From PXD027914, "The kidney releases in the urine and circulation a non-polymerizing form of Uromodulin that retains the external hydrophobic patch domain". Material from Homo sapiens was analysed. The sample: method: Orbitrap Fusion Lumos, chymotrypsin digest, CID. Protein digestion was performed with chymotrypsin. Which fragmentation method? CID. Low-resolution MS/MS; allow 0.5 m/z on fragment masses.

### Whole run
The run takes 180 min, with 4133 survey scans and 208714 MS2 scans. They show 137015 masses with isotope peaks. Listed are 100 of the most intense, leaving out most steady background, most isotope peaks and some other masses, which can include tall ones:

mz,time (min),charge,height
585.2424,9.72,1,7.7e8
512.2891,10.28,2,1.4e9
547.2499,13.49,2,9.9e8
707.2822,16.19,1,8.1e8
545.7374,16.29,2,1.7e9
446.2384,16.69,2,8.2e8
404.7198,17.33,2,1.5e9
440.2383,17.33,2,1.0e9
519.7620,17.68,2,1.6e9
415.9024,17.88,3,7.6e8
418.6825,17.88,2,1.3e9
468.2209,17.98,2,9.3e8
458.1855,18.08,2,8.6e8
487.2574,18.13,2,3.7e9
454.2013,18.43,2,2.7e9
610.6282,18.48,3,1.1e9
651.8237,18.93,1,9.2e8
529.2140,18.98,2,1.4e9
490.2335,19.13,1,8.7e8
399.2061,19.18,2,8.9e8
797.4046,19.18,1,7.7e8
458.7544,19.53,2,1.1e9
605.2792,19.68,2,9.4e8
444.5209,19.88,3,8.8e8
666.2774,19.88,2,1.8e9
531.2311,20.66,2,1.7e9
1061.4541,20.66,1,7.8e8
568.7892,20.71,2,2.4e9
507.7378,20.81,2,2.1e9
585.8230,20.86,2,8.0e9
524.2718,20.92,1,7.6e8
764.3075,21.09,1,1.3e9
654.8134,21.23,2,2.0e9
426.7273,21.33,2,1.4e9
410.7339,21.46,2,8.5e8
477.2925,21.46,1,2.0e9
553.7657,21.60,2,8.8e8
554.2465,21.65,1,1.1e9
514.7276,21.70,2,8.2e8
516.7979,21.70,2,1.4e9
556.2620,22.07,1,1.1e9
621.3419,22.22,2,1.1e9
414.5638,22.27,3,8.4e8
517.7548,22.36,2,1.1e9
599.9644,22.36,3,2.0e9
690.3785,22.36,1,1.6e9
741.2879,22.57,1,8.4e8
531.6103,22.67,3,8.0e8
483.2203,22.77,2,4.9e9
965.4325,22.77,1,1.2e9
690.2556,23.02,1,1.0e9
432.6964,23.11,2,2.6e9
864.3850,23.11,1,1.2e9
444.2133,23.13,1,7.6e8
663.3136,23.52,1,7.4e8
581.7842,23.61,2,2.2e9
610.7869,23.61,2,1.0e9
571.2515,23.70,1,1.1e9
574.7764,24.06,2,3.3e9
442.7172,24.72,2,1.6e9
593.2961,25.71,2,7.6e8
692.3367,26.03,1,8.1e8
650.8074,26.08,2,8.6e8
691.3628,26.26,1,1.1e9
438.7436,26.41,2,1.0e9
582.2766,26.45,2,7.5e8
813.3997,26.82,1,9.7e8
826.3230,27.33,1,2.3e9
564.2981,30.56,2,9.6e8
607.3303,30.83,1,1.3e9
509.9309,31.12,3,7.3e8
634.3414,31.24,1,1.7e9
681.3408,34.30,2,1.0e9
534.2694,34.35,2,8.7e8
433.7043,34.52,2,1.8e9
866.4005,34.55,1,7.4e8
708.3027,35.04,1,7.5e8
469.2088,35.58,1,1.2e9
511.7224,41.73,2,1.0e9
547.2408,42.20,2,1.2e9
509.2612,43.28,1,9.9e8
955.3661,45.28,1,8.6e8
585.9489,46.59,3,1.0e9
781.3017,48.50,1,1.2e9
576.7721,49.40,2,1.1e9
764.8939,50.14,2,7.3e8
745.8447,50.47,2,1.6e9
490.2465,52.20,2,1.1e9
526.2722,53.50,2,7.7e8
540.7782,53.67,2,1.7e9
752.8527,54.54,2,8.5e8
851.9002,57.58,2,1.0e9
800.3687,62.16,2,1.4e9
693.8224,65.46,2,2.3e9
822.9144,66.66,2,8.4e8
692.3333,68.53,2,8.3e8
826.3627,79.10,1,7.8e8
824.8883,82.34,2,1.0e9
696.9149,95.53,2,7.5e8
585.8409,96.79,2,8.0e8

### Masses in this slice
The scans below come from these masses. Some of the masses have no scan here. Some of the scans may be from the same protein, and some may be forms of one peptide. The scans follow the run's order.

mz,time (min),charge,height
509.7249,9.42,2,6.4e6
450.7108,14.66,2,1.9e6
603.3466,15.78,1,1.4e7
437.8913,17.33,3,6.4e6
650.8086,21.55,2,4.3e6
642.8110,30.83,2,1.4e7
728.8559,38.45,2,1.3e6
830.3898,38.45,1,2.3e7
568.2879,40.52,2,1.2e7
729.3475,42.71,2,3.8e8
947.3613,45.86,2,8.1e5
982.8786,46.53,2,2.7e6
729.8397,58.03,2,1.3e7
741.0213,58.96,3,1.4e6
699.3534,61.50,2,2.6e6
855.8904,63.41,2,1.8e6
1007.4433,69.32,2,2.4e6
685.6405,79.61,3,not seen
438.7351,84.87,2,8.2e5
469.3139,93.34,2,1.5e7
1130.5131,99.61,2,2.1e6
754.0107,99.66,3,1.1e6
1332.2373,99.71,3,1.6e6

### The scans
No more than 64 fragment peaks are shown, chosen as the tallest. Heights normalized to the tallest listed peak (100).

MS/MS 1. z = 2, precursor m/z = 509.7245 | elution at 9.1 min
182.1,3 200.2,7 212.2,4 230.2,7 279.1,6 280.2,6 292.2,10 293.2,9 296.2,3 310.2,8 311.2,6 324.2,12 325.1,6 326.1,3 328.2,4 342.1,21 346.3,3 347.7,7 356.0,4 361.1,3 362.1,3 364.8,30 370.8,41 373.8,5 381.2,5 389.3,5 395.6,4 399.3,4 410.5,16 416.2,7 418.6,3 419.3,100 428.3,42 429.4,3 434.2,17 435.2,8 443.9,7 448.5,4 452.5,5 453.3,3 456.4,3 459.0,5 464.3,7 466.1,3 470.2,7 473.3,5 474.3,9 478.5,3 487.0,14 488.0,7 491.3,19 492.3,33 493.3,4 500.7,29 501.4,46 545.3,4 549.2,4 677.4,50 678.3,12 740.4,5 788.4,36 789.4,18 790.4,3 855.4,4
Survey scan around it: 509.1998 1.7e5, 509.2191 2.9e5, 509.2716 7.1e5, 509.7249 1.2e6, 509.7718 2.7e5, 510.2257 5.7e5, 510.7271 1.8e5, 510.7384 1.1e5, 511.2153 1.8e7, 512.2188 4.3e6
Proposed peptide: YDRNKC(+57.02)Y
Est. probability: 0.99
Explained peaks:
182.1,3[y1] 200.2,7[?] 212.2,4[?] 230.2,7[?] 279.1,6[b2] 280.2,6[?] 292.2,10[?] 293.2,9[?] 296.2,3[?] 310.2,8[?] 311.2,6[?] 324.2,12[y2-H2O] 325.1,6[?] 326.1,3[?] 328.2,4[?] 342.1,21[y2] 346.3,3[?] 347.7,7[?] 356.0,4[?] 361.1,3[?] 362.1,3[?] 364.8,30[?] 370.8,41[y5(2+)] 373.8,5[?] 381.2,5[?] 389.3,5[?] 395.6,4[?] 399.3,4[?] 410.5,16[?] 416.2,7[?] 418.6,3[?] 419.3,100[b6(2+) or y6-H2O(2+)] 428.3,42[y6(2+)] 429.4,3[?] 434.2,17[?] 435.2,8[?] 443.9,7[?] 448.5,4[?] 452.5,5[?] 453.3,3[y3-NH3] 456.4,3[?] 459.0,5[?] 464.3,7[?] 466.1,3[?] 470.2,7[y3] 473.3,5[?] 474.3,9[?] 478.5,3[?] 487.0,14[?] 488.0,7[?] 491.3,19[?] 492.3,33[?] 493.3,4[?] 500.7,29[parent-H2O(2+)] 501.4,46[?] 545.3,4[?] 549.2,4[b4] 677.4,50[b5] 678.3,12[b5 iso1] 740.4,5[y5] 788.4,36[?] 789.4,18[?] 790.4,3[?] 855.4,4[y6]

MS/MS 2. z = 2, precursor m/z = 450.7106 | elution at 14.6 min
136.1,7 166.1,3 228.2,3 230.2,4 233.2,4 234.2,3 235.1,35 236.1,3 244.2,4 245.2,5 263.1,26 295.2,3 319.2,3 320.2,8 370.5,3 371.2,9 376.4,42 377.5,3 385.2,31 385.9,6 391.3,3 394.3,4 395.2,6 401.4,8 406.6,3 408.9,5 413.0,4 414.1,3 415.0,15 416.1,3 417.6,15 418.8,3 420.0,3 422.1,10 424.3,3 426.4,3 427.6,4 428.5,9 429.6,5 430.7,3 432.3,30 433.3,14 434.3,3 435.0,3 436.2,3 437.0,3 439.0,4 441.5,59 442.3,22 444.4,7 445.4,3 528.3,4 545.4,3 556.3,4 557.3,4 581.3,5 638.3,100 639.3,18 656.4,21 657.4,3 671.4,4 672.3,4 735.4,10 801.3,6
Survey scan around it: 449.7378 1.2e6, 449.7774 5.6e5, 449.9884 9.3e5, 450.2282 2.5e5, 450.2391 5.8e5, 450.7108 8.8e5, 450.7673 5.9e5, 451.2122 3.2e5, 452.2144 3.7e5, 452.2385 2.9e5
Proposed peptide: VYGGETKM(+15.99)
Est. probability: 0.99
Explained peaks:
136.1,7[imm(Y)] 166.1,3[y1] 228.2,3[?] 230.2,4[?] 233.2,4[?] 234.2,3[?] 235.1,35[a2] 236.1,3[?] 244.2,4[?] 245.2,5[b2-H2O] 263.1,26[b2] 295.2,3[?] 319.2,3[?] 320.2,8[b3] 370.5,3[?] 371.2,9[?] 376.4,42[?] 377.5,3[?] 385.2,31[?] 385.9,6[?] 391.3,3[?] 394.3,4[?] 395.2,6[y3] 401.4,8[?] 406.6,3[?] 408.9,5[?] 413.0,4[?] 414.1,3[?] 415.0,15[?] 416.1,3[?] 417.6,15[?] 418.8,3[?] 420.0,3[?] 422.1,10[?] 424.3,3[?] 426.4,3[?] 427.6,4[?] 428.5,9[?] 429.6,5[?] 430.7,3[?] 432.3,30[?] 433.3,14[?] 434.3,3[?] 435.0,3[?] 436.2,3[?] 437.0,3[?] 439.0,4[?] 441.5,59[parent-H2O(2+)] 442.3,22[?] 444.4,7[?] 445.4,3[?] 528.3,4[?] 545.4,3[?] 556.3,4[?] 557.3,4[?] 581.3,5[y5] 638.3,100[y6] 639.3,18[y6 iso1] 656.4,21[?] 657.4,3[?] 671.4,4[?] 672.3,4[?] 735.4,10[b7] 801.3,6[y7]

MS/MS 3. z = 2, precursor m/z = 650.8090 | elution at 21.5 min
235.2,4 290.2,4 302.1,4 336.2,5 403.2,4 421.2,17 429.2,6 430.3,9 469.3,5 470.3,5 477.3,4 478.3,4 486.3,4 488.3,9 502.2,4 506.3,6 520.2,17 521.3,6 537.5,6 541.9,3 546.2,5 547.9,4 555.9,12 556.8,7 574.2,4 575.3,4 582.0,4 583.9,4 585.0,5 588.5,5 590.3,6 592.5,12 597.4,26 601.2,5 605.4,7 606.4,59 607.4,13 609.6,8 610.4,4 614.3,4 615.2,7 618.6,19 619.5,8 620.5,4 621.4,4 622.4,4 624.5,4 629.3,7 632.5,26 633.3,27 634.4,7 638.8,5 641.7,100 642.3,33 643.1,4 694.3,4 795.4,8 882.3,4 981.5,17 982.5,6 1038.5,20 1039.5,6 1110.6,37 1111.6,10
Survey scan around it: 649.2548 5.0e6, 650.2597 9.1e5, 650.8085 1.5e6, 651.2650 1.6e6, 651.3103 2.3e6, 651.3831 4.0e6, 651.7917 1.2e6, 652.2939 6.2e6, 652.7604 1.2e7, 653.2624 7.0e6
Proposed peptide: VYGGETKM(+15.99)VETA
Est. probability: 0.99
Explained peaks:
235.2,4[a2] 290.2,4[?] 302.1,4[?] 336.2,5[?] 403.2,4[?] 421.2,17[?] 429.2,6[?] 430.3,9[?] 469.3,5[?] 470.3,5[?] 477.3,4[?] 478.3,4[a5] 486.3,4[?] 488.3,9[b5-H2O] 502.2,4[?] 506.3,6[b5] 520.2,17[y10(2+)] 521.3,6[?] 537.5,6[?] 541.9,3[?] 546.2,5[?] 547.9,4[?] 555.9,12[b10(2+)] 556.8,7[?] 574.2,4[?] 575.3,4[?] 582.0,4[?] 583.9,4[?] 585.0,5[?] 588.5,5[?] 590.3,6[?] 592.5,12[y11-H2O(2+)] 597.4,26[?] 601.2,5[?] 605.4,7[?] 606.4,59[b11(2+)] 607.4,13[?] 609.6,8[?] 610.4,4[?] 614.3,4[?] 615.2,7[?] 618.6,19[?] 619.5,8[?] 620.5,4[?] 621.4,4[?] 622.4,4[?] 624.5,4[?] 629.3,7[?] 632.5,26[?] 633.3,27[?] 634.4,7[?] 638.8,5[?] 641.7,100[parent-H2O(2+)] 642.3,33[?] 643.1,4[?] 694.3,4[y6] 795.4,8[y7] 882.3,4[?] 981.5,17[y9 or b9] 982.5,6[?] 1038.5,20[y10] 1039.5,6[y10 iso1] 1110.6,37[b10] 1111.6,10[b10 iso1]

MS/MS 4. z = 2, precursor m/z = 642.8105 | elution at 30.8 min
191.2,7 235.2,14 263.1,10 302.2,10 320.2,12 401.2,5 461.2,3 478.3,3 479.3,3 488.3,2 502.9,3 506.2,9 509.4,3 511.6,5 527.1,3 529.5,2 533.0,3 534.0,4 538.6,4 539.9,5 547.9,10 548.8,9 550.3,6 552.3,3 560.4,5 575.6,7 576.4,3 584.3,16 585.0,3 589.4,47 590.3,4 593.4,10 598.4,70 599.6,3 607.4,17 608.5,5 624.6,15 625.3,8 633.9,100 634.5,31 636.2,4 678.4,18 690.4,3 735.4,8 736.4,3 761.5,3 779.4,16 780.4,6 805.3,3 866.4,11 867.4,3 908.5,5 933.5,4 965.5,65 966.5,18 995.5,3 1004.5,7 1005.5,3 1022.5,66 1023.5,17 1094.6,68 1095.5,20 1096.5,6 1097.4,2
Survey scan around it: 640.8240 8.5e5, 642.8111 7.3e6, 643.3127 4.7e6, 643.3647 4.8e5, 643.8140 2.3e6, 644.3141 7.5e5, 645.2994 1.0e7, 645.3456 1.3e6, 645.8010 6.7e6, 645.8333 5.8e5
Relative to scan 3, this peptide measures about 16.00 Da lighter. Recurring here: scan 3's b5. Moved by the same mass, divided by the ion's charge: scan 3's b10 to 1094.6, b10(2+) to 547.9, b11(2+) to 598.4, y6 to 678.4, y7 to 779.4.
Proposed peptide: VYGGETKMVETA
Est. probability: 0.99
Explained peaks:
191.2,7[y2] 235.2,14[a2] 263.1,10[b2] 302.2,10[b3-H2O or y3-H2O] 320.2,12[y3 or b3] 401.2,5[y4-H2O] 461.2,3[?] 478.3,3[a5] 479.3,3[?] 488.3,2[b5-H2O] 502.9,3[?] 506.2,9[b5] 509.4,3[?] 511.6,5[?] 527.1,3[?] 529.5,2[?] 533.0,3[?] 534.0,4[?] 538.6,4[?] 539.9,5[?] 547.9,10[b10(2+)] 548.8,9[?] 550.3,6[y5] 552.3,3[?] 560.4,5[?] 575.6,7[?] 576.4,3[?] 584.3,16[y11-H2O(2+)] 585.0,3[?] 589.4,47[b6-H2O or b11-H2O(2+)] 590.3,4[?] 593.4,10[y11(2+)] 598.4,70[b11(2+)] 599.6,3[?] 607.4,17[b6] 608.5,5[b6 iso1] 624.6,15[?] 625.3,8[?] 633.9,100[parent-H2O(2+)] 634.5,31[?] 636.2,4[?] 678.4,18[y6] 690.4,3[?] 735.4,8[b7] 736.4,3[b7 iso1] 761.5,3[?] 779.4,16[y7] 780.4,6[y7 iso1] 805.3,3[?] 866.4,11[b8] 867.4,3[b8 iso1] 908.5,5[y8] 933.5,4[?] 965.5,65[y9] 966.5,18[y9 iso1] 995.5,3[?] 1004.5,7[y10-H2O] 1005.5,3[?] 1022.5,66[y10] 1023.5,17[y10 iso1] 1094.6,68[b10] 1095.5,20[b10 iso1] 1096.5,6[?] 1097.4,2[?]

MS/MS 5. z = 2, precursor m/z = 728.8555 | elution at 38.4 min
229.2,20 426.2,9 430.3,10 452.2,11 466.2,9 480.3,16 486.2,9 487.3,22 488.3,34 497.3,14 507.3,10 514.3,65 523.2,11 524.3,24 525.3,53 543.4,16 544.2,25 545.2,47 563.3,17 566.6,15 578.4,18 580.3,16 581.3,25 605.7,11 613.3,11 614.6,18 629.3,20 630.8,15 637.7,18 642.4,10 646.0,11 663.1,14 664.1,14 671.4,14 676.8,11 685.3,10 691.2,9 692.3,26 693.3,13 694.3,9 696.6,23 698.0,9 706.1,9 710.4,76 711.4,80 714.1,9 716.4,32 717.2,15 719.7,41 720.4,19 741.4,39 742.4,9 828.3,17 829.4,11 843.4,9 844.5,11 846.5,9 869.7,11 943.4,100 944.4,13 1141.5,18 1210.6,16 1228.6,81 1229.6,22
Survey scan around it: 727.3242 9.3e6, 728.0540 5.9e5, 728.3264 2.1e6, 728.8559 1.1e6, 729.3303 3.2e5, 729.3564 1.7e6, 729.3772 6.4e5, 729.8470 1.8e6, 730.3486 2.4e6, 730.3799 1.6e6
Proposed peptide: NNRENISDPTSPL
Est. probability: 0.99
Explained peaks:
229.2,20[y2 or b2] 426.2,9[?] 430.3,10[?] 452.2,11[?] 466.2,9[?] 480.3,16[?] 486.2,9[a4] 487.3,22[?] 488.3,34[?] 497.3,14[b4-NH3 or y5-NH3] 507.3,10[?] 514.3,65[y5] 523.2,11[?] 524.3,24[?] 525.3,53[?] 543.4,16[?] 544.2,25[?] 545.2,47[?] 563.3,17[?] 566.6,15[?] 578.4,18[?] 580.3,16[?] 581.3,25[?] 605.7,11[?] 613.3,11[?] 614.6,18[?] 629.3,20[y6] 630.8,15[?] 637.7,18[?] 642.4,10[?] 646.0,11[?] 663.1,14[?] 664.1,14[?] 671.4,14[?] 676.8,11[?] 685.3,10[?] 691.2,9[?] 692.3,26[?] 693.3,13[?] 694.3,9[?] 696.6,23[?] 698.0,9[?] 706.1,9[?] 710.4,76[?] 711.4,80[?] 714.1,9[?] 716.4,32[y7] 717.2,15[y7 iso1] 719.7,41[parent-H2O(2+)] 720.4,19[?] 741.4,39[b6] 742.4,9[b6 iso1] 828.3,17[b7] 829.4,11[y8] 843.4,9[?] 844.5,11[?] 846.5,9[?] 869.7,11[?] 943.4,100[y9 or b8] 944.4,13[?] 1141.5,18[b10] 1210.6,16[b11-H2O] 1228.6,81[y11 or b11] 1229.6,22[?]

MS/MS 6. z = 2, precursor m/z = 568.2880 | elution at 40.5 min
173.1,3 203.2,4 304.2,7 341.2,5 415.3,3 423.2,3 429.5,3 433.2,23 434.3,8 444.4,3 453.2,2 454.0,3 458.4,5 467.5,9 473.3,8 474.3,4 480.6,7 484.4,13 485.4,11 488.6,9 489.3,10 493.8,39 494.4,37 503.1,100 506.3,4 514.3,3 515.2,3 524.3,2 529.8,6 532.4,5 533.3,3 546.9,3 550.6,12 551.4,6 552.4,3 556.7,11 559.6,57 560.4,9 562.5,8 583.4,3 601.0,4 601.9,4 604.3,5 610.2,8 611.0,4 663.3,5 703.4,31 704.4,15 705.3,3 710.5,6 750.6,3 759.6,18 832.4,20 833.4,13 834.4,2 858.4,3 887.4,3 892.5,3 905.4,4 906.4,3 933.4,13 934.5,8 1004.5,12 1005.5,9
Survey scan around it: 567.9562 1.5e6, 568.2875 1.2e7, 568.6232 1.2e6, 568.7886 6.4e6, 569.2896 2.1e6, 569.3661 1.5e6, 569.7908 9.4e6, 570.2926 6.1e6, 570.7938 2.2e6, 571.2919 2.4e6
Proposed peptide: GGETKMVETAL
Est. probability: 0.99
Explained peaks:
173.1,3[?] 203.2,4[y2] 304.2,7[y3] 341.2,5[?] 415.3,3[y4-H2O] 423.2,3[?] 429.5,3[?] 433.2,23[y4] 434.3,8[y4 iso1] 444.4,3[?] 453.2,2[?] 454.0,3[?] 458.4,5[?] 467.5,9[b9(2+)] 473.3,8[b5] 474.3,4[?] 480.6,7[?] 484.4,13[?] 485.4,11[?] 488.6,9[?] 489.3,10[?] 493.8,39[b10-H2O(2+)] 494.4,37[?] 503.1,100[b10(2+)] 506.3,4[?] 514.3,3[y5-H2O] 515.2,3[?] 524.3,2[?] 529.8,6[?] 532.4,5[y5] 533.3,3[?] 546.9,3[?] 550.6,12[?] 551.4,6[?] 552.4,3[?] 556.7,11[?] 559.6,57[parent-H2O(2+)] 560.4,9[?] 562.5,8[?] 583.4,3[?] 601.0,4[?] 601.9,4[?] 604.3,5[b6] 610.2,8[?] 611.0,4[?] 663.3,5[y6] 703.4,31[b7] 704.4,15[b7 iso1] 705.3,3[?] 710.5,6[?] 750.6,3[?] 759.6,18[?] 832.4,20[b8] 833.4,13[b8 iso1] 834.4,2[?] 858.4,3[?] 887.4,3[?] 892.5,3[y8] 905.4,4[a9] 906.4,3[?] 933.4,13[b9] 934.5,8[b9 iso1] 1004.5,12[b10] 1005.5,9[b10 iso1]

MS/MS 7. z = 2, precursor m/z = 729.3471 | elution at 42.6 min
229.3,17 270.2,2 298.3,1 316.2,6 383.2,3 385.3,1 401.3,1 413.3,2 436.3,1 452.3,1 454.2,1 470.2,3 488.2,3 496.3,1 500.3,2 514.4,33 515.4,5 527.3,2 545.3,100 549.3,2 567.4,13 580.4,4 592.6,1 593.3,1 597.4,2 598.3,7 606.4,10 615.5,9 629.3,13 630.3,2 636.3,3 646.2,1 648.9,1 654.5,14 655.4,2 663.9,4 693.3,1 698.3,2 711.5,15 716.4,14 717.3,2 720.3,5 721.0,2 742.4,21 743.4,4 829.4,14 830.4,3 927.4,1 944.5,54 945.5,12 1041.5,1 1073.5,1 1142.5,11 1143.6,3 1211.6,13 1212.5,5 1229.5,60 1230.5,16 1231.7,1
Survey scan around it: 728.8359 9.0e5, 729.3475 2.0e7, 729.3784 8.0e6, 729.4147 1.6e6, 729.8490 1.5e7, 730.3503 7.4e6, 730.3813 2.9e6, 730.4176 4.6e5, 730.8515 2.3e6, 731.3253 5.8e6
Proposed peptide: N(+0.98)NRENISDPTSPL
Est. probability: 0.60
Other possibilities: NN(+0.98)RENISDPTSPL 0.40
Explained peaks (first sequence):
229.3,17[y2] 270.2,2[?] 298.3,1[?] 316.2,6[y3] 383.2,3[?] 385.3,1[?] 401.3,1[?] 413.3,2[?] 436.3,1[?] 452.3,1[?] 454.2,1[?] 470.2,3[?] 488.2,3[?] 496.3,1[?] 500.3,2[?] 514.4,33[y5] 515.4,5[?] 527.3,2[?] 545.3,100[?] 549.3,2[?] 567.4,13[?] 580.4,4[?] 592.6,1[?] 593.3,1[?] 597.4,2[?] 598.3,7[?] 606.4,10[?] 615.5,9[?] 629.3,13[b5 or y6] 630.3,2[?] 636.3,3[?] 646.2,1[?] 648.9,1[?] 654.5,14[?] 655.4,2[?] 663.9,4[?] 693.3,1[?] 698.3,2[?] 711.5,15[?] 716.4,14[y7] 717.3,2[y7 iso1] 720.3,5[parent-H2O(2+)] 721.0,2[?] 742.4,21[b6] 743.4,4[b6 iso1] 829.4,14[y8 or b7] 830.4,3[?] 927.4,1[?] 944.5,54[b8] 945.5,12[b8 iso1] 1041.5,1[b9] 1073.5,1[?] 1142.5,11[b10] 1143.6,3[b10 iso1] 1211.6,13[b11-H2O] 1212.5,5[?] 1229.5,60[b11] 1230.5,16[b11 iso1] 1231.7,1[?]

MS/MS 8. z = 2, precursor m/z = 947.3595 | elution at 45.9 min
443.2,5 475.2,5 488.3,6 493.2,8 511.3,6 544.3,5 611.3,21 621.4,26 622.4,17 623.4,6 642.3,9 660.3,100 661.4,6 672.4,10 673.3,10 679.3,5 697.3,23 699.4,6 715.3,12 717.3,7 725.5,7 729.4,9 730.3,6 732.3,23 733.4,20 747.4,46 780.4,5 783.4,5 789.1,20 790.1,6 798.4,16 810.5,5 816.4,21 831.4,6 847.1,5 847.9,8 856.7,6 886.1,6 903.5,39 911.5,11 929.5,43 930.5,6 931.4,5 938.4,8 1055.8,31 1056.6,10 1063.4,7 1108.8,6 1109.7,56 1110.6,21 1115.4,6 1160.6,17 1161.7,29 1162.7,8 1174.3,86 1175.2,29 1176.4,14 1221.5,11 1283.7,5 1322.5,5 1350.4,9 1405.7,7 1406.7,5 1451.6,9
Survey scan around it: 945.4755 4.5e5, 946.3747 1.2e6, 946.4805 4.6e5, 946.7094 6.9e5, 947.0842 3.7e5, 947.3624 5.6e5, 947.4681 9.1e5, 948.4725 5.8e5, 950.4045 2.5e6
Proposed peptide: TQSNIC(+57.02)DEDSATETC(+57.02)Y
Est. probability: 0.90
Explained peaks:
443.2,5[y3] 475.2,5[?] 488.3,6[?] 493.2,8[?] 511.3,6[?] 544.3,5[b5] 611.3,21[?] 621.4,26[?] 622.4,17[?] 623.4,6[?] 642.3,9[?] 660.3,100[?] 661.4,6[?] 672.4,10[?] 673.3,10[?] 679.3,5[?] 697.3,23[?] 699.4,6[?] 715.3,12[?] 717.3,7[?] 725.5,7[?] 729.4,9[?] 730.3,6[?] 732.3,23[?] 733.4,20[?] 747.4,46[?] 780.4,5[?] 783.4,5[?] 789.1,20[?] 790.1,6[?] 798.4,16[?] 810.5,5[?] 816.4,21[?] 831.4,6[y7] 847.1,5[?] 847.9,8[?] 856.7,6[?] 886.1,6[?] 903.5,39[?] 911.5,11[?] 929.5,43[?] 930.5,6[?] 931.4,5[?] 938.4,8[parent-H2O(2+)] 1055.8,31[?] 1056.6,10[?] 1063.4,7[b9] 1108.8,6[?] 1109.7,56[?] 1110.6,21[?] 1115.4,6[?] 1160.6,17[?] 1161.7,29[?] 1162.7,8[?] 1174.3,86[?] 1175.2,29[?] 1176.4,14[?] 1221.5,11[b11] 1283.7,5[?] 1322.5,5[b12] 1350.4,9[y11] 1405.7,7[?] 1406.7,5[?] 1451.6,9[b13]

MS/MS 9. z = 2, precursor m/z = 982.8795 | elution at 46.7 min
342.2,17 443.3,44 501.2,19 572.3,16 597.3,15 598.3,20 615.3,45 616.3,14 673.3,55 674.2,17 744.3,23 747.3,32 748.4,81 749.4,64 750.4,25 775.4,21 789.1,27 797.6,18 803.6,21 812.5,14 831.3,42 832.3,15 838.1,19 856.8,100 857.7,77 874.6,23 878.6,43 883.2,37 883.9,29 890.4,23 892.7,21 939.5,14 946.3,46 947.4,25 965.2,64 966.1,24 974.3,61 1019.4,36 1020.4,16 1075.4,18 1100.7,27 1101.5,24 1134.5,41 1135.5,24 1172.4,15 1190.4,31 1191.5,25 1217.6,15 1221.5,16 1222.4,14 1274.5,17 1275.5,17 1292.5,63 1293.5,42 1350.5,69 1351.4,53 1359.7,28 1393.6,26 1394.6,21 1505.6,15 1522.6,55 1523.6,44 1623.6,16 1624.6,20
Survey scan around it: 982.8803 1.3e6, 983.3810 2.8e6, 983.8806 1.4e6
Relative to scan 8, the neutral mass is about 71.04 Da heavier. Shared peaks include that scan's y3, y7 and y11. Moved by the same mass: scan 8's b5 to 615.3 (b6 here), b9 to 1134.5 (b10 here), b11 to 1292.5 (b12 here), b12 to 1393.6 (b13 here), b13 to 1522.6 (b14 here).
Proposed peptide: ATQSNIC(+57.02)DEDSATETC(+57.02)Y
Est. probability: 0.99
Explained peaks:
342.2,17[y2] 443.3,44[y3] 501.2,19[?] 572.3,16[y4] 597.3,15[b6-H2O] 598.3,20[b6-NH3] 615.3,45[b6] 616.3,14[b6 iso1] 673.3,55[y5] 674.2,17[y5 iso1] 744.3,23[y6] 747.3,32[?] 748.4,81[?] 749.4,64[?] 750.4,25[?] 775.4,21[b7] 789.1,27[?] 797.6,18[?] 803.6,21[?] 812.5,14[?] 831.3,42[y7] 832.3,15[y7 iso1] 838.1,19[?] 856.8,100[?] 857.7,77[?] 874.6,23[?] 878.6,43[?] 883.2,37[?] 883.9,29[?] 890.4,23[b8] 892.7,21[?] 939.5,14[?] 946.3,46[y8] 947.4,25[y8 iso1] 965.2,64[?] 966.1,24[?] 974.3,61[parent-H2O(2+)] 1019.4,36[b9] 1020.4,16[b9 iso1] 1075.4,18[y9] 1100.7,27[?] 1101.5,24[?] 1134.5,41[b10] 1135.5,24[b10 iso1] 1172.4,15[y10-H2O] 1190.4,31[y10] 1191.5,25[y10 iso1] 1217.6,15[?] 1221.5,16[b11] 1222.4,14[b11 iso1] 1274.5,17[b12-H2O] 1275.5,17[?] 1292.5,63[b12] 1293.5,42[b12 iso1] 1350.5,69[y11] 1351.4,53[y11 iso1] 1359.7,28[?] 1393.6,26[b13] 1394.6,21[b13 iso1] 1505.6,15[b14-NH3] 1522.6,55[b14] 1523.6,44[b14 iso1] 1623.6,16[b15] 1624.6,20[b15 iso1]

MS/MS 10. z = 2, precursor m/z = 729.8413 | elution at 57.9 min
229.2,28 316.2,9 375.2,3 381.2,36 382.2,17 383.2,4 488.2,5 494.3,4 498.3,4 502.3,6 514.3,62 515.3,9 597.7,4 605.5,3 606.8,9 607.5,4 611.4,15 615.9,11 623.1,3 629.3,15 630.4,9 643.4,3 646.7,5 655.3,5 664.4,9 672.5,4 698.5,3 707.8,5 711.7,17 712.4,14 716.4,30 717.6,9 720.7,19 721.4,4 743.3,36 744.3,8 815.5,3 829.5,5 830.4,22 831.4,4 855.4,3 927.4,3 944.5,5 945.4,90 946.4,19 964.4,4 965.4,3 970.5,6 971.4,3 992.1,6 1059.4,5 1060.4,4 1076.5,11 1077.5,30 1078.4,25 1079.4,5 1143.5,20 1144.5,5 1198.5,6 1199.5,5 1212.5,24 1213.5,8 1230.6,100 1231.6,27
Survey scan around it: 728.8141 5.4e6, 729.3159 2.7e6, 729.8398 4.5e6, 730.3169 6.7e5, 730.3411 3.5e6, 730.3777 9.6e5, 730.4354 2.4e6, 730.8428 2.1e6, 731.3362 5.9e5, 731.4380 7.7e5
Relative to scan 5, the neutral mass is about 1.97 Da heavier. The peaks in common include scan 5's y5, y6, y7 and y8.
Proposed peptide: N(+0.98)NREN(+0.98)ISDPTSPL
Est. probability: 0.55
Other possibilities: NN(+0.98)REN(+0.98)ISDPTSPL 0.35; N(+0.98)N(+0.98)RENISDPTSPL 0.10
Explained peaks (first sequence):
229.2,28[y2] 316.2,9[y3] 375.2,3[?] 381.2,36[?] 382.2,17[?] 383.2,4[?] 488.2,5[?] 494.3,4[?] 498.3,4[b4-NH3] 502.3,6[?] 514.3,62[y5] 515.3,9[b4] 597.7,4[?] 605.5,3[?] 606.8,9[?] 607.5,4[?] 611.4,15[y6-H2O] 615.9,11[?] 623.1,3[?] 629.3,15[y6] 630.4,9[?] 643.4,3[?] 646.7,5[?] 655.3,5[?] 664.4,9[b12(2+)] 672.5,4[y12(2+)] 698.5,3[?] 707.8,5[?] 711.7,17[?] 712.4,14[?] 716.4,30[y7] 717.6,9[y7 iso1] 720.7,19[parent-H2O(2+)] 721.4,4[?] 743.3,36[b6] 744.3,8[b6 iso1] 815.5,3[?] 829.5,5[y8] 830.4,22[b7] 831.4,4[b7 iso1] 855.4,3[?] 927.4,3[?] 944.5,5[y9] 945.4,90[b8] 946.4,19[b8 iso1] 964.4,4[?] 965.4,3[?] 970.5,6[?] 971.4,3[?] 992.1,6[?] 1059.4,5[?] 1060.4,4[?] 1076.5,11[?] 1077.5,30[?] 1078.4,25[?] 1079.4,5[?] 1143.5,20[b10] 1144.5,5[b10 iso1] 1198.5,6[?] 1199.5,5[?] 1212.5,24[b11-H2O] 1213.5,8[?] 1230.6,100[b11] 1231.6,27[b11 iso1]

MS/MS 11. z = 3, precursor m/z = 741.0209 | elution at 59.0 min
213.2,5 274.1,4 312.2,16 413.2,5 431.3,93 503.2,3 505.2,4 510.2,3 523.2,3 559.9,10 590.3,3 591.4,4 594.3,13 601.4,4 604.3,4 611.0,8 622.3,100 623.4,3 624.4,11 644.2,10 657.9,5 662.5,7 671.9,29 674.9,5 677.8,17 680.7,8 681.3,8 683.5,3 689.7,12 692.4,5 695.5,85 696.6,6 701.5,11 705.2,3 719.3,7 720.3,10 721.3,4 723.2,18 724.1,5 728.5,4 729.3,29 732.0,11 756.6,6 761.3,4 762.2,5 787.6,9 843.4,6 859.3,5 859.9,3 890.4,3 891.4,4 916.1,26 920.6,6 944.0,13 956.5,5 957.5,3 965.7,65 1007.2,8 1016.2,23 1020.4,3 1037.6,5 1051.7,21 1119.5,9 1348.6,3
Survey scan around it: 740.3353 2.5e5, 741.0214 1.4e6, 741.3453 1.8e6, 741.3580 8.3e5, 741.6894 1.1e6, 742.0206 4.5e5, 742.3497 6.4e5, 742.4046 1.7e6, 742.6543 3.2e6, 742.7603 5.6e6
Proposed peptide: C(+57.02)KKC(+57.02)DPTEVELDNQIVTAT
Est. probability: 0.99
Explained peaks:
213.2,5[?] 274.1,4[y3-H2O] 312.2,16[?] 413.2,5[?] 431.3,93[?] 503.2,3[?] 505.2,4[?] 510.2,3[b8(2+)] 523.2,3[?] 559.9,10[b9(2+)] 590.3,3[?] 591.4,4[?] 594.3,13[?] 601.4,4[?] 604.3,4[?] 611.0,8[?] 622.3,100[?] 623.4,3[?] 624.4,11[b10(2+)] 644.2,10[b16(3+)] 657.9,5[?] 662.5,7[?] 671.9,29[b11-H2O(2+) or b17-H2O(3+)] 674.9,5[?] 677.8,17[b17(3+)] 680.7,8[?] 681.3,8[?] 683.5,3[?] 689.7,12[?] 692.4,5[b5] 695.5,85[b18-H2O(3+)] 696.6,6[?] 701.5,11[b18(3+)] 705.2,3[?] 719.3,7[?] 720.3,10[?] 721.3,4[?] 723.2,18[?] 724.1,5[?] 728.5,4[?] 729.3,29[y7-NH3 or b12-H2O(2+)] 732.0,11[?] 756.6,6[?] 761.3,4[?] 762.2,5[?] 787.6,9[?] 843.4,6[y8-H2O] 859.3,5[b14(2+)] 859.9,3[?] 890.4,3[b7] 891.4,4[?] 916.1,26[b15(2+)] 920.6,6[?] 944.0,13[?] 956.5,5[?] 957.5,3[?] 965.7,65[b16(2+)] 1007.2,8[b17-H2O(2+)] 1016.2,23[b17(2+)] 1020.4,3[?] 1037.6,5[?] 1051.7,21[b18(2+)] 1119.5,9[?] 1348.6,3[?]

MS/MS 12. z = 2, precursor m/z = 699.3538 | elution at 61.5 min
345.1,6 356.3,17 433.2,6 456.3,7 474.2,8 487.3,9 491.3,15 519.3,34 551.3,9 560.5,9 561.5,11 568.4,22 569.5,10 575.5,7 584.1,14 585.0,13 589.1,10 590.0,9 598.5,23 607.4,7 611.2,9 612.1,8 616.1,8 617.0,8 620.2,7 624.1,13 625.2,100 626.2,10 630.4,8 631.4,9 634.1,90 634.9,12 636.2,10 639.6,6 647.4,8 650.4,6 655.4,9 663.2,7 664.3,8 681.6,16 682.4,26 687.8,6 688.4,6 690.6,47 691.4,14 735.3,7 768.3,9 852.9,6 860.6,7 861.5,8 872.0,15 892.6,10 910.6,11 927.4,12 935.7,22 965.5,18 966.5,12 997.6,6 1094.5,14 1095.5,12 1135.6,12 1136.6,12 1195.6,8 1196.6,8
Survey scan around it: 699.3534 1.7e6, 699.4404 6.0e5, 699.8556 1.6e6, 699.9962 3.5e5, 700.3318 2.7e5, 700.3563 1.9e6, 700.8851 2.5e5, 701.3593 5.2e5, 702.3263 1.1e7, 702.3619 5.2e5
Relative to scan 4, this peptide measures about 113.09 Da heavier. Recurring here: that scan's b6, b7, b10 and b11(2+). Shifted by that mass: scan 4's y5 to 663.2 (y6 here), y7 to 892.6 (y8 here), y10 to 1135.6 (y11 here).
Proposed peptide: VYGGETKMVETAL
Est. probability: 0.99
Explained peaks:
345.1,6[?] 356.3,17[?] 433.2,6[y4] 456.3,7[?] 474.2,8[?] 487.3,9[?] 491.3,15[?] 519.3,34[?] 551.3,9[?] 560.5,9[?] 561.5,11[?] 568.4,22[y11(2+)] 569.5,10[?] 575.5,7[?] 584.1,14[?] 585.0,13[?] 589.1,10[?] 590.0,9[?] 598.5,23[b11(2+)] 607.4,7[b6] 611.2,9[?] 612.1,8[?] 616.1,8[?] 617.0,8[?] 620.2,7[?] 624.1,13[?] 625.2,100[?] 626.2,10[?] 630.4,8[?] 631.4,9[?] 634.1,90[b12(2+)] 634.9,12[?] 636.2,10[?] 639.6,6[?] 647.4,8[?] 650.4,6[?] 655.4,9[?] 663.2,7[y6] 664.3,8[?] 681.6,16[?] 682.4,26[?] 687.8,6[?] 688.4,6[?] 690.6,47[parent-H2O(2+)] 691.4,14[?] 735.3,7[b7] 768.3,9[?] 852.9,6[?] 860.6,7[?] 861.5,8[?] 872.0,15[?] 892.6,10[y8] 910.6,11[?] 927.4,12[?] 935.7,22[?] 965.5,18[b9] 966.5,12[b9 iso1] 997.6,6[?] 1094.5,14[b10] 1095.5,12[b10 iso1] 1135.6,12[y11] 1136.6,12[?] 1195.6,8[b11] 1196.6,8[?]

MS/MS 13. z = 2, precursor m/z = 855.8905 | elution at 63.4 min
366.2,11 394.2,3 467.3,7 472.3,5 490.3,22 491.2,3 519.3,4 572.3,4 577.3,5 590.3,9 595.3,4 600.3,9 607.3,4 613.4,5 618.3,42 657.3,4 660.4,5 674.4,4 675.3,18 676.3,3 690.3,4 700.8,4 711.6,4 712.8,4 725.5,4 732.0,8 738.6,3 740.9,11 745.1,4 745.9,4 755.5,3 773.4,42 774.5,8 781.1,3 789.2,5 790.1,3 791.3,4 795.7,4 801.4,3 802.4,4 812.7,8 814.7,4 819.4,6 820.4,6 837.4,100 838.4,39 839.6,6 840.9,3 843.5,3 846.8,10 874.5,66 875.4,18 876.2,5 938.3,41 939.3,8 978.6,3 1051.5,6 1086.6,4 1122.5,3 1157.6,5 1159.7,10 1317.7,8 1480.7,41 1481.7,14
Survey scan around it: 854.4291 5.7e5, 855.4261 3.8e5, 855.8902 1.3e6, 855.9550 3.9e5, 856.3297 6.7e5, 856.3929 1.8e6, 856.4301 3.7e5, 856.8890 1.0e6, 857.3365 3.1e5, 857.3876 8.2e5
Proposed peptide: KMVETALTPDAC(+57.02)YPD
Est. probability: 0.99
Explained peaks:
366.2,11[?] 394.2,3[y3] 467.3,7[?] 472.3,5[?] 490.3,22[?] 491.2,3[?] 519.3,4[?] 572.3,4[b5-NH3] 577.3,5[?] 590.3,9[?] 595.3,4[?] 600.3,9[?] 607.3,4[y5-H2O] 613.4,5[?] 618.3,42[?] 657.3,4[?] 660.4,5[b6] 674.4,4[?] 675.3,18[?] 676.3,3[?] 690.3,4[?] 700.8,4[?] 711.6,4[?] 712.8,4[?] 725.5,4[?] 732.0,8[b13-H2O(2+)] 738.6,3[?] 740.9,11[b13(2+)] 745.1,4[?] 745.9,4[?] 755.5,3[b7-H2O] 773.4,42[b7] 774.5,8[b7 iso1] 781.1,3[?] 789.2,5[?] 790.1,3[?] 791.3,4[?] 795.7,4[?] 801.4,3[?] 802.4,4[?] 812.7,8[?] 814.7,4[?] 819.4,6[?] 820.4,6[?] 837.4,100[y7] 838.4,39[y7 iso1] 839.6,6[?] 840.9,3[?] 843.5,3[?] 846.8,10[parent-H2O(2+)] 874.5,66[b8] 875.4,18[b8 iso1] 876.2,5[?] 938.3,41[y8] 939.3,8[y8 iso1] 978.6,3[?] 1051.5,6[y9] 1086.6,4[b10] 1122.5,3[y10] 1157.6,5[b11] 1159.7,10[?] 1317.7,8[b12] 1480.7,41[b13] 1481.7,14[b13 iso1]

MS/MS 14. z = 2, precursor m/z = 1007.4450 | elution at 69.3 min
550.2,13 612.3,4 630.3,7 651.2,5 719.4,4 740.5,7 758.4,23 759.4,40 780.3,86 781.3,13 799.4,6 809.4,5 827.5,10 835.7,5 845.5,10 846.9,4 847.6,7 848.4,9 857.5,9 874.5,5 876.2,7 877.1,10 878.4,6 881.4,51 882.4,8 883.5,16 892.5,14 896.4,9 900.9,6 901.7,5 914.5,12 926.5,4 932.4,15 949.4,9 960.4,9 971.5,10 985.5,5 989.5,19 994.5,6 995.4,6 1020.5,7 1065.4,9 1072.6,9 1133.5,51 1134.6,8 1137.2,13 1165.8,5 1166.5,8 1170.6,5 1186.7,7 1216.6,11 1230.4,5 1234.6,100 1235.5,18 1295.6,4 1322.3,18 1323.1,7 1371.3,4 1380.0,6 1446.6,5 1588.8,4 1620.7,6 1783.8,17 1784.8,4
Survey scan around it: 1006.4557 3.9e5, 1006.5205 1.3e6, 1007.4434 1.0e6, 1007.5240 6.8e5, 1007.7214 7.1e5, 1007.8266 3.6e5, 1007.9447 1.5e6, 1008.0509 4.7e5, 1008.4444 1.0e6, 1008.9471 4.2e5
Compared with scan 13, the neutral mass is about 303.11 Da heavier. Moved by the same mass, divided by the ion's charge: scan 13's b12 to 1620.7 (b16 here), b13 to 1783.8 (b17 here), b13(2+) to 892.5 (b17(2+) here).
Proposed peptide: GGETKM(+15.99)VETALTPDACYPD
Est. probability: 0.99
Explained peaks:
550.2,13[y5-H2O] 612.3,4[?] 630.3,7[?] 651.2,5[?] 719.4,4[b7] 740.5,7[?] 758.4,23[?] 759.4,40[b15(2+)] 780.3,86[y7] 781.3,13[y7 iso1] 799.4,6[?] 809.4,5[?] 827.5,10[?] 835.7,5[?] 845.5,10[?] 846.9,4[?] 847.6,7[?] 848.4,9[b8] 857.5,9[?] 874.5,5[?] 876.2,7[?] 877.1,10[y16-H2O(2+)] 878.4,6[?] 881.4,51[y8] 882.4,8[y8 iso1] 883.5,16[?] 892.5,14[b17(2+)] 896.4,9[?] 900.9,6[?] 901.7,5[?] 914.5,12[?] 926.5,4[?] 932.4,15[b9-NH3] 949.4,9[b9] 960.4,9[?] 971.5,10[?] 985.5,5[?] 989.5,19[?] 994.5,6[y9] 995.4,6[?] 1020.5,7[b10] 1065.4,9[y10] 1072.6,9[?] 1133.5,51[b11] 1134.6,8[b11 iso1] 1137.2,13[?] 1165.8,5[?] 1166.5,8[y11] 1170.6,5[?] 1186.7,7[?] 1216.6,11[b12-H2O] 1230.4,5[?] 1234.6,100[b12] 1235.5,18[b12 iso1] 1295.6,4[y12] 1322.3,18[?] 1323.1,7[?] 1371.3,4[?] 1380.0,6[?] 1446.6,5[b14] 1588.8,4[?] 1620.7,6[b16] 1783.8,17[b17] 1784.8,4[b17 iso1]

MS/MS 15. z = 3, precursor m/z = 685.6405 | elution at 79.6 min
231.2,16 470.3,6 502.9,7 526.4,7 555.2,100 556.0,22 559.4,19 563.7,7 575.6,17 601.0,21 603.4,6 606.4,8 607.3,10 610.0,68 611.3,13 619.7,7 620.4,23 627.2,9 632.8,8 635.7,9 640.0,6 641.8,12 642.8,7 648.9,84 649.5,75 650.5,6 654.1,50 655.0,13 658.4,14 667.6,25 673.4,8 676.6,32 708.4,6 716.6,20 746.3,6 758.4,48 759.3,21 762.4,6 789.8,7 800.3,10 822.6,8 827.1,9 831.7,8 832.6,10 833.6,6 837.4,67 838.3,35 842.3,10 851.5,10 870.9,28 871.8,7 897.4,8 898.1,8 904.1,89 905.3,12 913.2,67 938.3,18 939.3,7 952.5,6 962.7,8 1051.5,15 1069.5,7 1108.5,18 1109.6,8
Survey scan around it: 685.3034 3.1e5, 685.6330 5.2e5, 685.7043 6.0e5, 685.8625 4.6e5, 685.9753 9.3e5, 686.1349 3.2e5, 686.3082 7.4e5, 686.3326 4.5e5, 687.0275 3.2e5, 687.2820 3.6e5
Compared with scan 13, the neutral mass is about 344.13 Da heavier. Recurring here: scan 13's y7, y8 and y9. Moved by the same mass, divided by the ion's charge: that scan's b13(2+) to 913.2 (b17(2+) here).
Proposed peptide: GGETKMVETALTPDAC(+57.02)YPD
Est. probability: 0.90
Explained peaks:
231.2,16[y2] 470.3,6[?] 502.9,7[b10(2+)] 526.4,7[?] 555.2,100[?] 556.0,22[?] 559.4,19[b11(2+)] 563.7,7[?] 575.6,17[?] 601.0,21[b12-H2O(2+)] 603.4,6[?] 606.4,8[?] 607.3,10[y5-H2O] 610.0,68[b12(2+)] 611.3,13[?] 619.7,7[?] 620.4,23[?] 627.2,9[?] 632.8,8[?] 635.7,9[?] 640.0,6[?] 641.8,12[?] 642.8,7[?] 648.9,84[?] 649.5,75[b13-H2O(2+)] 650.5,6[?] 654.1,50[?] 655.0,13[?] 658.4,14[b13(2+)] 667.6,25[?] 673.4,8[?] 676.6,32[?] 708.4,6[?] 716.6,20[?] 746.3,6[?] 758.4,48[?] 759.3,21[?] 762.4,6[?] 789.8,7[?] 800.3,10[?] 822.6,8[b16-H2O(2+)] 827.1,9[?] 831.7,8[b16(2+)] 832.6,10[b8] 833.6,6[b8 iso1] 837.4,67[y7] 838.3,35[y7 iso1] 842.3,10[?] 851.5,10[?] 870.9,28[?] 871.8,7[?] 897.4,8[y16-H2O(2+)] 898.1,8[?] 904.1,89[b17-H2O(2+)] 905.3,12[?] 913.2,67[b17(2+)] 938.3,18[y8] 939.3,7[y8 iso1] 952.5,6[b18-H2O(2+)] 962.7,8[?] 1051.5,15[y9] 1069.5,7[?] 1108.5,18[?] 1109.6,8[?]

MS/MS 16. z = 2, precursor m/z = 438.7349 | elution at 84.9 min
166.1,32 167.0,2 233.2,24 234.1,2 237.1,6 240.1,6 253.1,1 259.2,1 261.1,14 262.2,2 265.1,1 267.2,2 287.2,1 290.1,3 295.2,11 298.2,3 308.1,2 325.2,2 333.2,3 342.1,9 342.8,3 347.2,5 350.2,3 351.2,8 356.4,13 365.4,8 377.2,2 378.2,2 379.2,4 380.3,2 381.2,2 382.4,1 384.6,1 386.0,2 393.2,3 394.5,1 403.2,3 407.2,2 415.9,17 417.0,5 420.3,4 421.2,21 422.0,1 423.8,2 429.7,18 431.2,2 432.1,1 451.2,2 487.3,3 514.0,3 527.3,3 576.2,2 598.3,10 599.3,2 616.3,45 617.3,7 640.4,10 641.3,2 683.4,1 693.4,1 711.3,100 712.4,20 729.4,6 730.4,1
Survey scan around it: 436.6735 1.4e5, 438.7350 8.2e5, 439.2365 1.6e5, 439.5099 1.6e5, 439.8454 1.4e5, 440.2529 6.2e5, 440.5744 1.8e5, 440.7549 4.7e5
Proposed peptide: FLEHLAF
Est. probability: 0.99
Explained peaks:
166.1,32[y1] 167.0,2[?] 233.2,24[a2] 234.1,2[?] 237.1,6[y2] 240.1,6[?] 253.1,1[?] 259.2,1[?] 261.1,14[b2] 262.2,2[?] 265.1,1[?] 267.2,2[?] 287.2,1[?] 290.1,3[?] 295.2,11[?] 298.2,3[?] 308.1,2[?] 325.2,2[?] 333.2,3[y3-NH3] 342.1,9[?] 342.8,3[?] 347.2,5[?] 350.2,3[y3] 351.2,8[?] 356.4,13[b6(2+) or y6-H2O(2+)] 365.4,8[?] 377.2,2[?] 378.2,2[?] 379.2,4[?] 380.3,2[?] 381.2,2[?] 382.4,1[?] 384.6,1[?] 386.0,2[?] 393.2,3[?] 394.5,1[?] 403.2,3[?] 407.2,2[?] 415.9,17[?] 417.0,5[?] 420.3,4[?] 421.2,21[?] 422.0,1[?] 423.8,2[?] 429.7,18[parent-H2O(2+)] 431.2,2[?] 432.1,1[?] 451.2,2[?] 487.3,3[y4] 514.0,3[?] 527.3,3[b4] 576.2,2[?] 598.3,10[y5-H2O] 599.3,2[y5-H2O iso1] 616.3,45[y5] 617.3,7[y5 iso1] 640.4,10[b5] 641.3,2[b5 iso1] 683.4,1[?] 693.4,1[?] 711.3,100[b6] 712.4,20[b6 iso1] 729.4,6[y6] 730.4,1[y6 iso1]

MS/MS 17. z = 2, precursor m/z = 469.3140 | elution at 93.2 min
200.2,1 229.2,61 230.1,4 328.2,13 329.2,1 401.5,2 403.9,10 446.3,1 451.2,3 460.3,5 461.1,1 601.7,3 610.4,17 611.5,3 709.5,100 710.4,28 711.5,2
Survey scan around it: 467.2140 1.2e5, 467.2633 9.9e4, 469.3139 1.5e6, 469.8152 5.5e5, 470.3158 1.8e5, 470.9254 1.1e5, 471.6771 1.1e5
Proposed peptide: NIRIIVPL
Est. probability: 0.99
Explained peaks:
200.2,1[a2] 229.2,61[y2] 230.1,4[?] 328.2,13[y3] 329.2,1[?] 401.5,2[?] 403.9,10[b7(2+)] 446.3,1[?] 451.2,3[?] 460.3,5[parent-H2O(2+)] 461.1,1[?] 601.7,3[?] 610.4,17[b5] 611.5,3[b5 iso1] 709.5,100[b6] 710.4,28[?] 711.5,2[?]

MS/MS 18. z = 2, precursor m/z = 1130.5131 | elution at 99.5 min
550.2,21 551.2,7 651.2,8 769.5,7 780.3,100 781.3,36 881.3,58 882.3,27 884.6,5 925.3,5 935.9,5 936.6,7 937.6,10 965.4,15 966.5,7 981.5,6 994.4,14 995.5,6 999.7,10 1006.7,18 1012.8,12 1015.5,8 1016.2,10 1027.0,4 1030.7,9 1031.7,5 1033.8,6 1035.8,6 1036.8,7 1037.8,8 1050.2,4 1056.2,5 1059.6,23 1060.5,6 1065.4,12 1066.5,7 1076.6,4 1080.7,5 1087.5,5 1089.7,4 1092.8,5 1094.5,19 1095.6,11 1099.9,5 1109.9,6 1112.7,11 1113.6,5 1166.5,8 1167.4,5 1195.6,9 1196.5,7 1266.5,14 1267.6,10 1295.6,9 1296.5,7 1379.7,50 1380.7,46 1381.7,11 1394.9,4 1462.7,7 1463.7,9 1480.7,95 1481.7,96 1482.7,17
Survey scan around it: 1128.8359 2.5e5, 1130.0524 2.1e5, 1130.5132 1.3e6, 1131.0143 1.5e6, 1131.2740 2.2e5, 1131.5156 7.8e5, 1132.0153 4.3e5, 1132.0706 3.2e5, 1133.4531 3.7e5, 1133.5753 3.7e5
Compared with scan 12, the neutral mass is about 862.32 Da heavier. Recurring here: scan 12's b9, b10 and b11. Moved by the same mass, divided by the ion's charge: scan 12's y4 to 1295.6 (y12 here), y11(2+) to 999.7 (y19(2+) here).
Proposed peptide: VYGGETKMVETALTPDACYPD
Est. probability: 0.99
Explained peaks:
550.2,21[y5-H2O] 551.2,7[y5-H2O iso1] 651.2,8[?] 769.5,7[?] 780.3,100[y7] 781.3,36[y7 iso1] 881.3,58[y8] 882.3,27[y8 iso1] 884.6,5[?] 925.3,5[?] 935.9,5[?] 936.6,7[?] 937.6,10[?] 965.4,15[b9] 966.5,7[b9 iso1] 981.5,6[?] 994.4,14[y9] 995.5,6[y9 iso1] 999.7,10[y19(2+)] 1006.7,18[?] 1012.8,12[?] 1015.5,8[?] 1016.2,10[?] 1027.0,4[?] 1030.7,9[?] 1031.7,5[?] 1033.8,6[?] 1035.8,6[?] 1036.8,7[?] 1037.8,8[?] 1050.2,4[?] 1056.2,5[?] 1059.6,23[?] 1060.5,6[?] 1065.4,12[y10] 1066.5,7[?] 1076.6,4[b10-H2O] 1080.7,5[?] 1087.5,5[?] 1089.7,4[?] 1092.8,5[?] 1094.5,19[b10] 1095.6,11[b10 iso1] 1099.9,5[?] 1109.9,6[?] 1112.7,11[?] 1113.6,5[?] 1166.5,8[y11] 1167.4,5[y11 iso1] 1195.6,9[b11] 1196.5,7[b11 iso1] 1266.5,14[b12] 1267.6,10[b12 iso1] 1295.6,9[y12] 1296.5,7[y12 iso1] 1379.7,50[b13] 1380.7,46[b13 iso1] 1381.7,11[?] 1394.9,4[?] 1462.7,7[b14-H2O] 1463.7,9[b14-NH3] 1480.7,95[b14] 1481.7,96[b14 iso1] 1482.7,17[?]

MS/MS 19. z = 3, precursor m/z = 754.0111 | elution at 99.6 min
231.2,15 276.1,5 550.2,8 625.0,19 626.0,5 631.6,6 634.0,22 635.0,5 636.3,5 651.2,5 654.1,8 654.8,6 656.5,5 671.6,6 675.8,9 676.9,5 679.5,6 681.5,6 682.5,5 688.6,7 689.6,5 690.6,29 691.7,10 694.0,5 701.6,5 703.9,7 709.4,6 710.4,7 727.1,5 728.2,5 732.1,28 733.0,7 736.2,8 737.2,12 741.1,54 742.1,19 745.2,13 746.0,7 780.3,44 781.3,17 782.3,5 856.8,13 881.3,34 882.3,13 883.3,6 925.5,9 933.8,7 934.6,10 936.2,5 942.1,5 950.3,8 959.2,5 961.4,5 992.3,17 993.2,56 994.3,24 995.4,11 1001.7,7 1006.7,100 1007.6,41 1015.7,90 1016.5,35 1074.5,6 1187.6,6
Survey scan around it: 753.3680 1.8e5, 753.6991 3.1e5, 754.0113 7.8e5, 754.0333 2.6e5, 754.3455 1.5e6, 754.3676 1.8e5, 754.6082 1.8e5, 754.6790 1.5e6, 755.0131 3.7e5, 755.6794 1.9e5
Relative to scan 14, this peptide measures about 246.14 Da heavier. The peaks in common include that scan's y7 and y8. Moved by the same mass, divided by the ion's charge: scan 14's b17(2+) to 1015.7 (b19(2+) here).
Proposed peptide: VYGGETKMVETALTPDACYPD
Est. probability: 0.90
Explained peaks:
231.2,15[y2] 276.1,5[?] 550.2,8[y5-H2O] 625.0,19[b12-H2O(2+)] 626.0,5[?] 631.6,6[?] 634.0,22[b12(2+)] 635.0,5[?] 636.3,5[?] 651.2,5[?] 654.1,8[?] 654.8,6[?] 656.5,5[?] 671.6,6[?] 675.8,9[?] 676.9,5[?] 679.5,6[?] 681.5,6[?] 682.5,5[?] 688.6,7[?] 689.6,5[?] 690.6,29[b13(2+)] 691.7,10[?] 694.0,5[?] 701.6,5[?] 703.9,7[?] 709.4,6[?] 710.4,7[?] 727.1,5[?] 728.2,5[?] 732.1,28[b14-H2O(2+)] 733.0,7[?] 736.2,8[?] 737.2,12[?] 741.1,54[b14(2+)] 742.1,19[?] 745.2,13[?] 746.0,7[?] 780.3,44[y7] 781.3,17[y7 iso1] 782.3,5[?] 856.8,13[?] 881.3,34[y8] 882.3,13[y8 iso1] 883.3,6[?] 925.5,9[?] 933.8,7[?] 934.6,10[?] 936.2,5[?] 942.1,5[?] 950.3,8[?] 959.2,5[?] 961.4,5[?] 992.3,17[?] 993.2,56[?] 994.3,24[?] 995.4,11[?] 1001.7,7[?] 1006.7,100[b19-H2O(2+)] 1007.6,41[?] 1015.7,90[b19(2+)] 1016.5,35[?] 1074.5,6[?] 1187.6,6[?]

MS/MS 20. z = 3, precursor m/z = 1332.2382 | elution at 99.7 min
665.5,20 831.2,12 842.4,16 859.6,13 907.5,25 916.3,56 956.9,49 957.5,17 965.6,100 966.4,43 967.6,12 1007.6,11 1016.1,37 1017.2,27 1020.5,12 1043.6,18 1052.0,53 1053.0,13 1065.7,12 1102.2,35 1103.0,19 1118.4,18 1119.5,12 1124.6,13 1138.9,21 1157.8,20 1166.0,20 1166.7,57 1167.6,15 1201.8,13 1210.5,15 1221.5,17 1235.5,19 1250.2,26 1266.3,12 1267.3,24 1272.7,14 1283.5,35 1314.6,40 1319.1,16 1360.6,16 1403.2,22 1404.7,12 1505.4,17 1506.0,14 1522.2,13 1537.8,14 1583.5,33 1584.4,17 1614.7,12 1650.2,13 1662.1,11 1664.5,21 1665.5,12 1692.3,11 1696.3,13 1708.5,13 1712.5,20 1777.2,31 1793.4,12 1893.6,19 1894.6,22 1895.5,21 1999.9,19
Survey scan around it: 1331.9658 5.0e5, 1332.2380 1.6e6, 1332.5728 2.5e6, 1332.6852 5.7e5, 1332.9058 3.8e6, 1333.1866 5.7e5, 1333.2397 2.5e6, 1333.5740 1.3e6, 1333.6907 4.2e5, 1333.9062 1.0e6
Compared with scan 11, the neutral mass is about 1773.65 Da heavier. Shared peaks include scan 11's b14(2+), b15(2+), b16(2+) and b17(2+).
Proposed peptide: C(+57.02)KKC(+57.02)DPTEVELDNQIVTATQSNIC(+57.02)DEDSATETC(+57.02)Y
Est. probability: 0.90
Explained peaks:
665.5,20[?] 831.2,12[y7] 842.4,16[?] 859.6,13[b14(2+)] 907.5,25[?] 916.3,56[b15(2+)] 956.9,49[?] 957.5,17[?] 965.6,100[b16(2+)] 966.4,43[?] 967.6,12[?] 1007.6,11[?] 1016.1,37[b17(2+)] 1017.2,27[?] 1020.5,12[?] 1043.6,18[?] 1052.0,53[?] 1053.0,13[?] 1065.7,12[?] 1102.2,35[b19(2+)] 1103.0,19[?] 1118.4,18[b9] 1119.5,12[b9 iso1] 1124.6,13[?] 1138.9,21[?] 1157.8,20[?] 1166.0,20[b20(2+)] 1166.7,57[?] 1167.6,15[?] 1201.8,13[?] 1210.5,15[?] 1221.5,17[?] 1235.5,19[?] 1250.2,26[?] 1266.3,12[?] 1267.3,24[?] 1272.7,14[?] 1283.5,35[?] 1314.6,40[b23-H2O(2+) or b23-NH3(2+)] 1319.1,16[?] 1360.6,16[b11] 1403.2,22[b24(2+)] 1404.7,12[?] 1505.4,17[?] 1506.0,14[?] 1522.2,13[?] 1537.8,14[?] 1583.5,33[?] 1584.4,17[?] 1614.7,12[?] 1650.2,13[?] 1662.1,11[b29(2+)] 1664.5,21[y14] 1665.5,12[y14 iso1] 1692.3,11[?] 1696.3,13[?] 1708.5,13[?] 1712.5,20[b30(2+)] 1777.2,31[b31(2+)] 1793.4,12[?] 1893.6,19[y16] 1894.6,22[y16 iso1] 1895.5,21[?] 1999.9,19[?]

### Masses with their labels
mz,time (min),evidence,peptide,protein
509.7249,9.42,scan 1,YDRNKC(+57.02)Y,JCHAIN
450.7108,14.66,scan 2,VYGGETKM(+15.99),JCHAIN
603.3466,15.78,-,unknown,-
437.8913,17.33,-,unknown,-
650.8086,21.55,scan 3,VYGGETKM(+15.99)VETA,JCHAIN
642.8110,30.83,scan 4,VYGGETKMVETA,JCHAIN
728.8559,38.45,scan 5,NNRENISDPTSPL,JCHAIN
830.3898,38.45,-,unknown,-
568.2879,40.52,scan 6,GGETKMVETAL,JCHAIN
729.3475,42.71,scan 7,N(+0.98)NRENISDPTSPL (site uncertain),JCHAIN
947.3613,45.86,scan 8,TQSNIC(+57.02)DEDSATETC(+57.02)Y,JCHAIN
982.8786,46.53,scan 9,ATQSNIC(+57.02)DEDSATETC(+57.02)Y,JCHAIN
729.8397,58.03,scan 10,N(+0.98)NREN(+0.98)ISDPTSPL (site uncertain),JCHAIN
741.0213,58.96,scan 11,C(+57.02)KKC(+57.02)DPTEVELDNQIVTAT,JCHAIN
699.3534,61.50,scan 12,VYGGETKMVETAL,JCHAIN
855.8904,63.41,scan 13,KMVETALTPDAC(+57.02)YPD,JCHAIN
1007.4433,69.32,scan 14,GGETKM(+15.99)VETALTPDACYPD,JCHAIN
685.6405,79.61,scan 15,GGETKMVETALTPDAC(+57.02)YPD,JCHAIN
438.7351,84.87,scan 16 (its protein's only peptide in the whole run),FLEHLAF,UQCRC1 (rests on one peptide)
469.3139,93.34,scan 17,NIRIIVPL,JCHAIN
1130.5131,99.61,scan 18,VYGGETKMVETALTPDACYPD,JCHAIN
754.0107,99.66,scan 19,VYGGETKMVETALTPDACYPD,JCHAIN
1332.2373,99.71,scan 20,C(+57.02)KKC(+57.02)DPTEVELDNQIVTATQSNIC(+57.02)DEDSATETC(+57.02)Y,JCHAIN

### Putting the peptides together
- Scans 1, 2, 3, 4, 5, 6, 7, 8, 9, 10, 11, 12, 13, 14, 15, 17, 18, 19 and 20: 14 peptides of Immunoglobulin J chain (JCHAIN, P01591). These scans cover residues 59-79, 91-124, 126-132 and 139-159 of its 159 residues.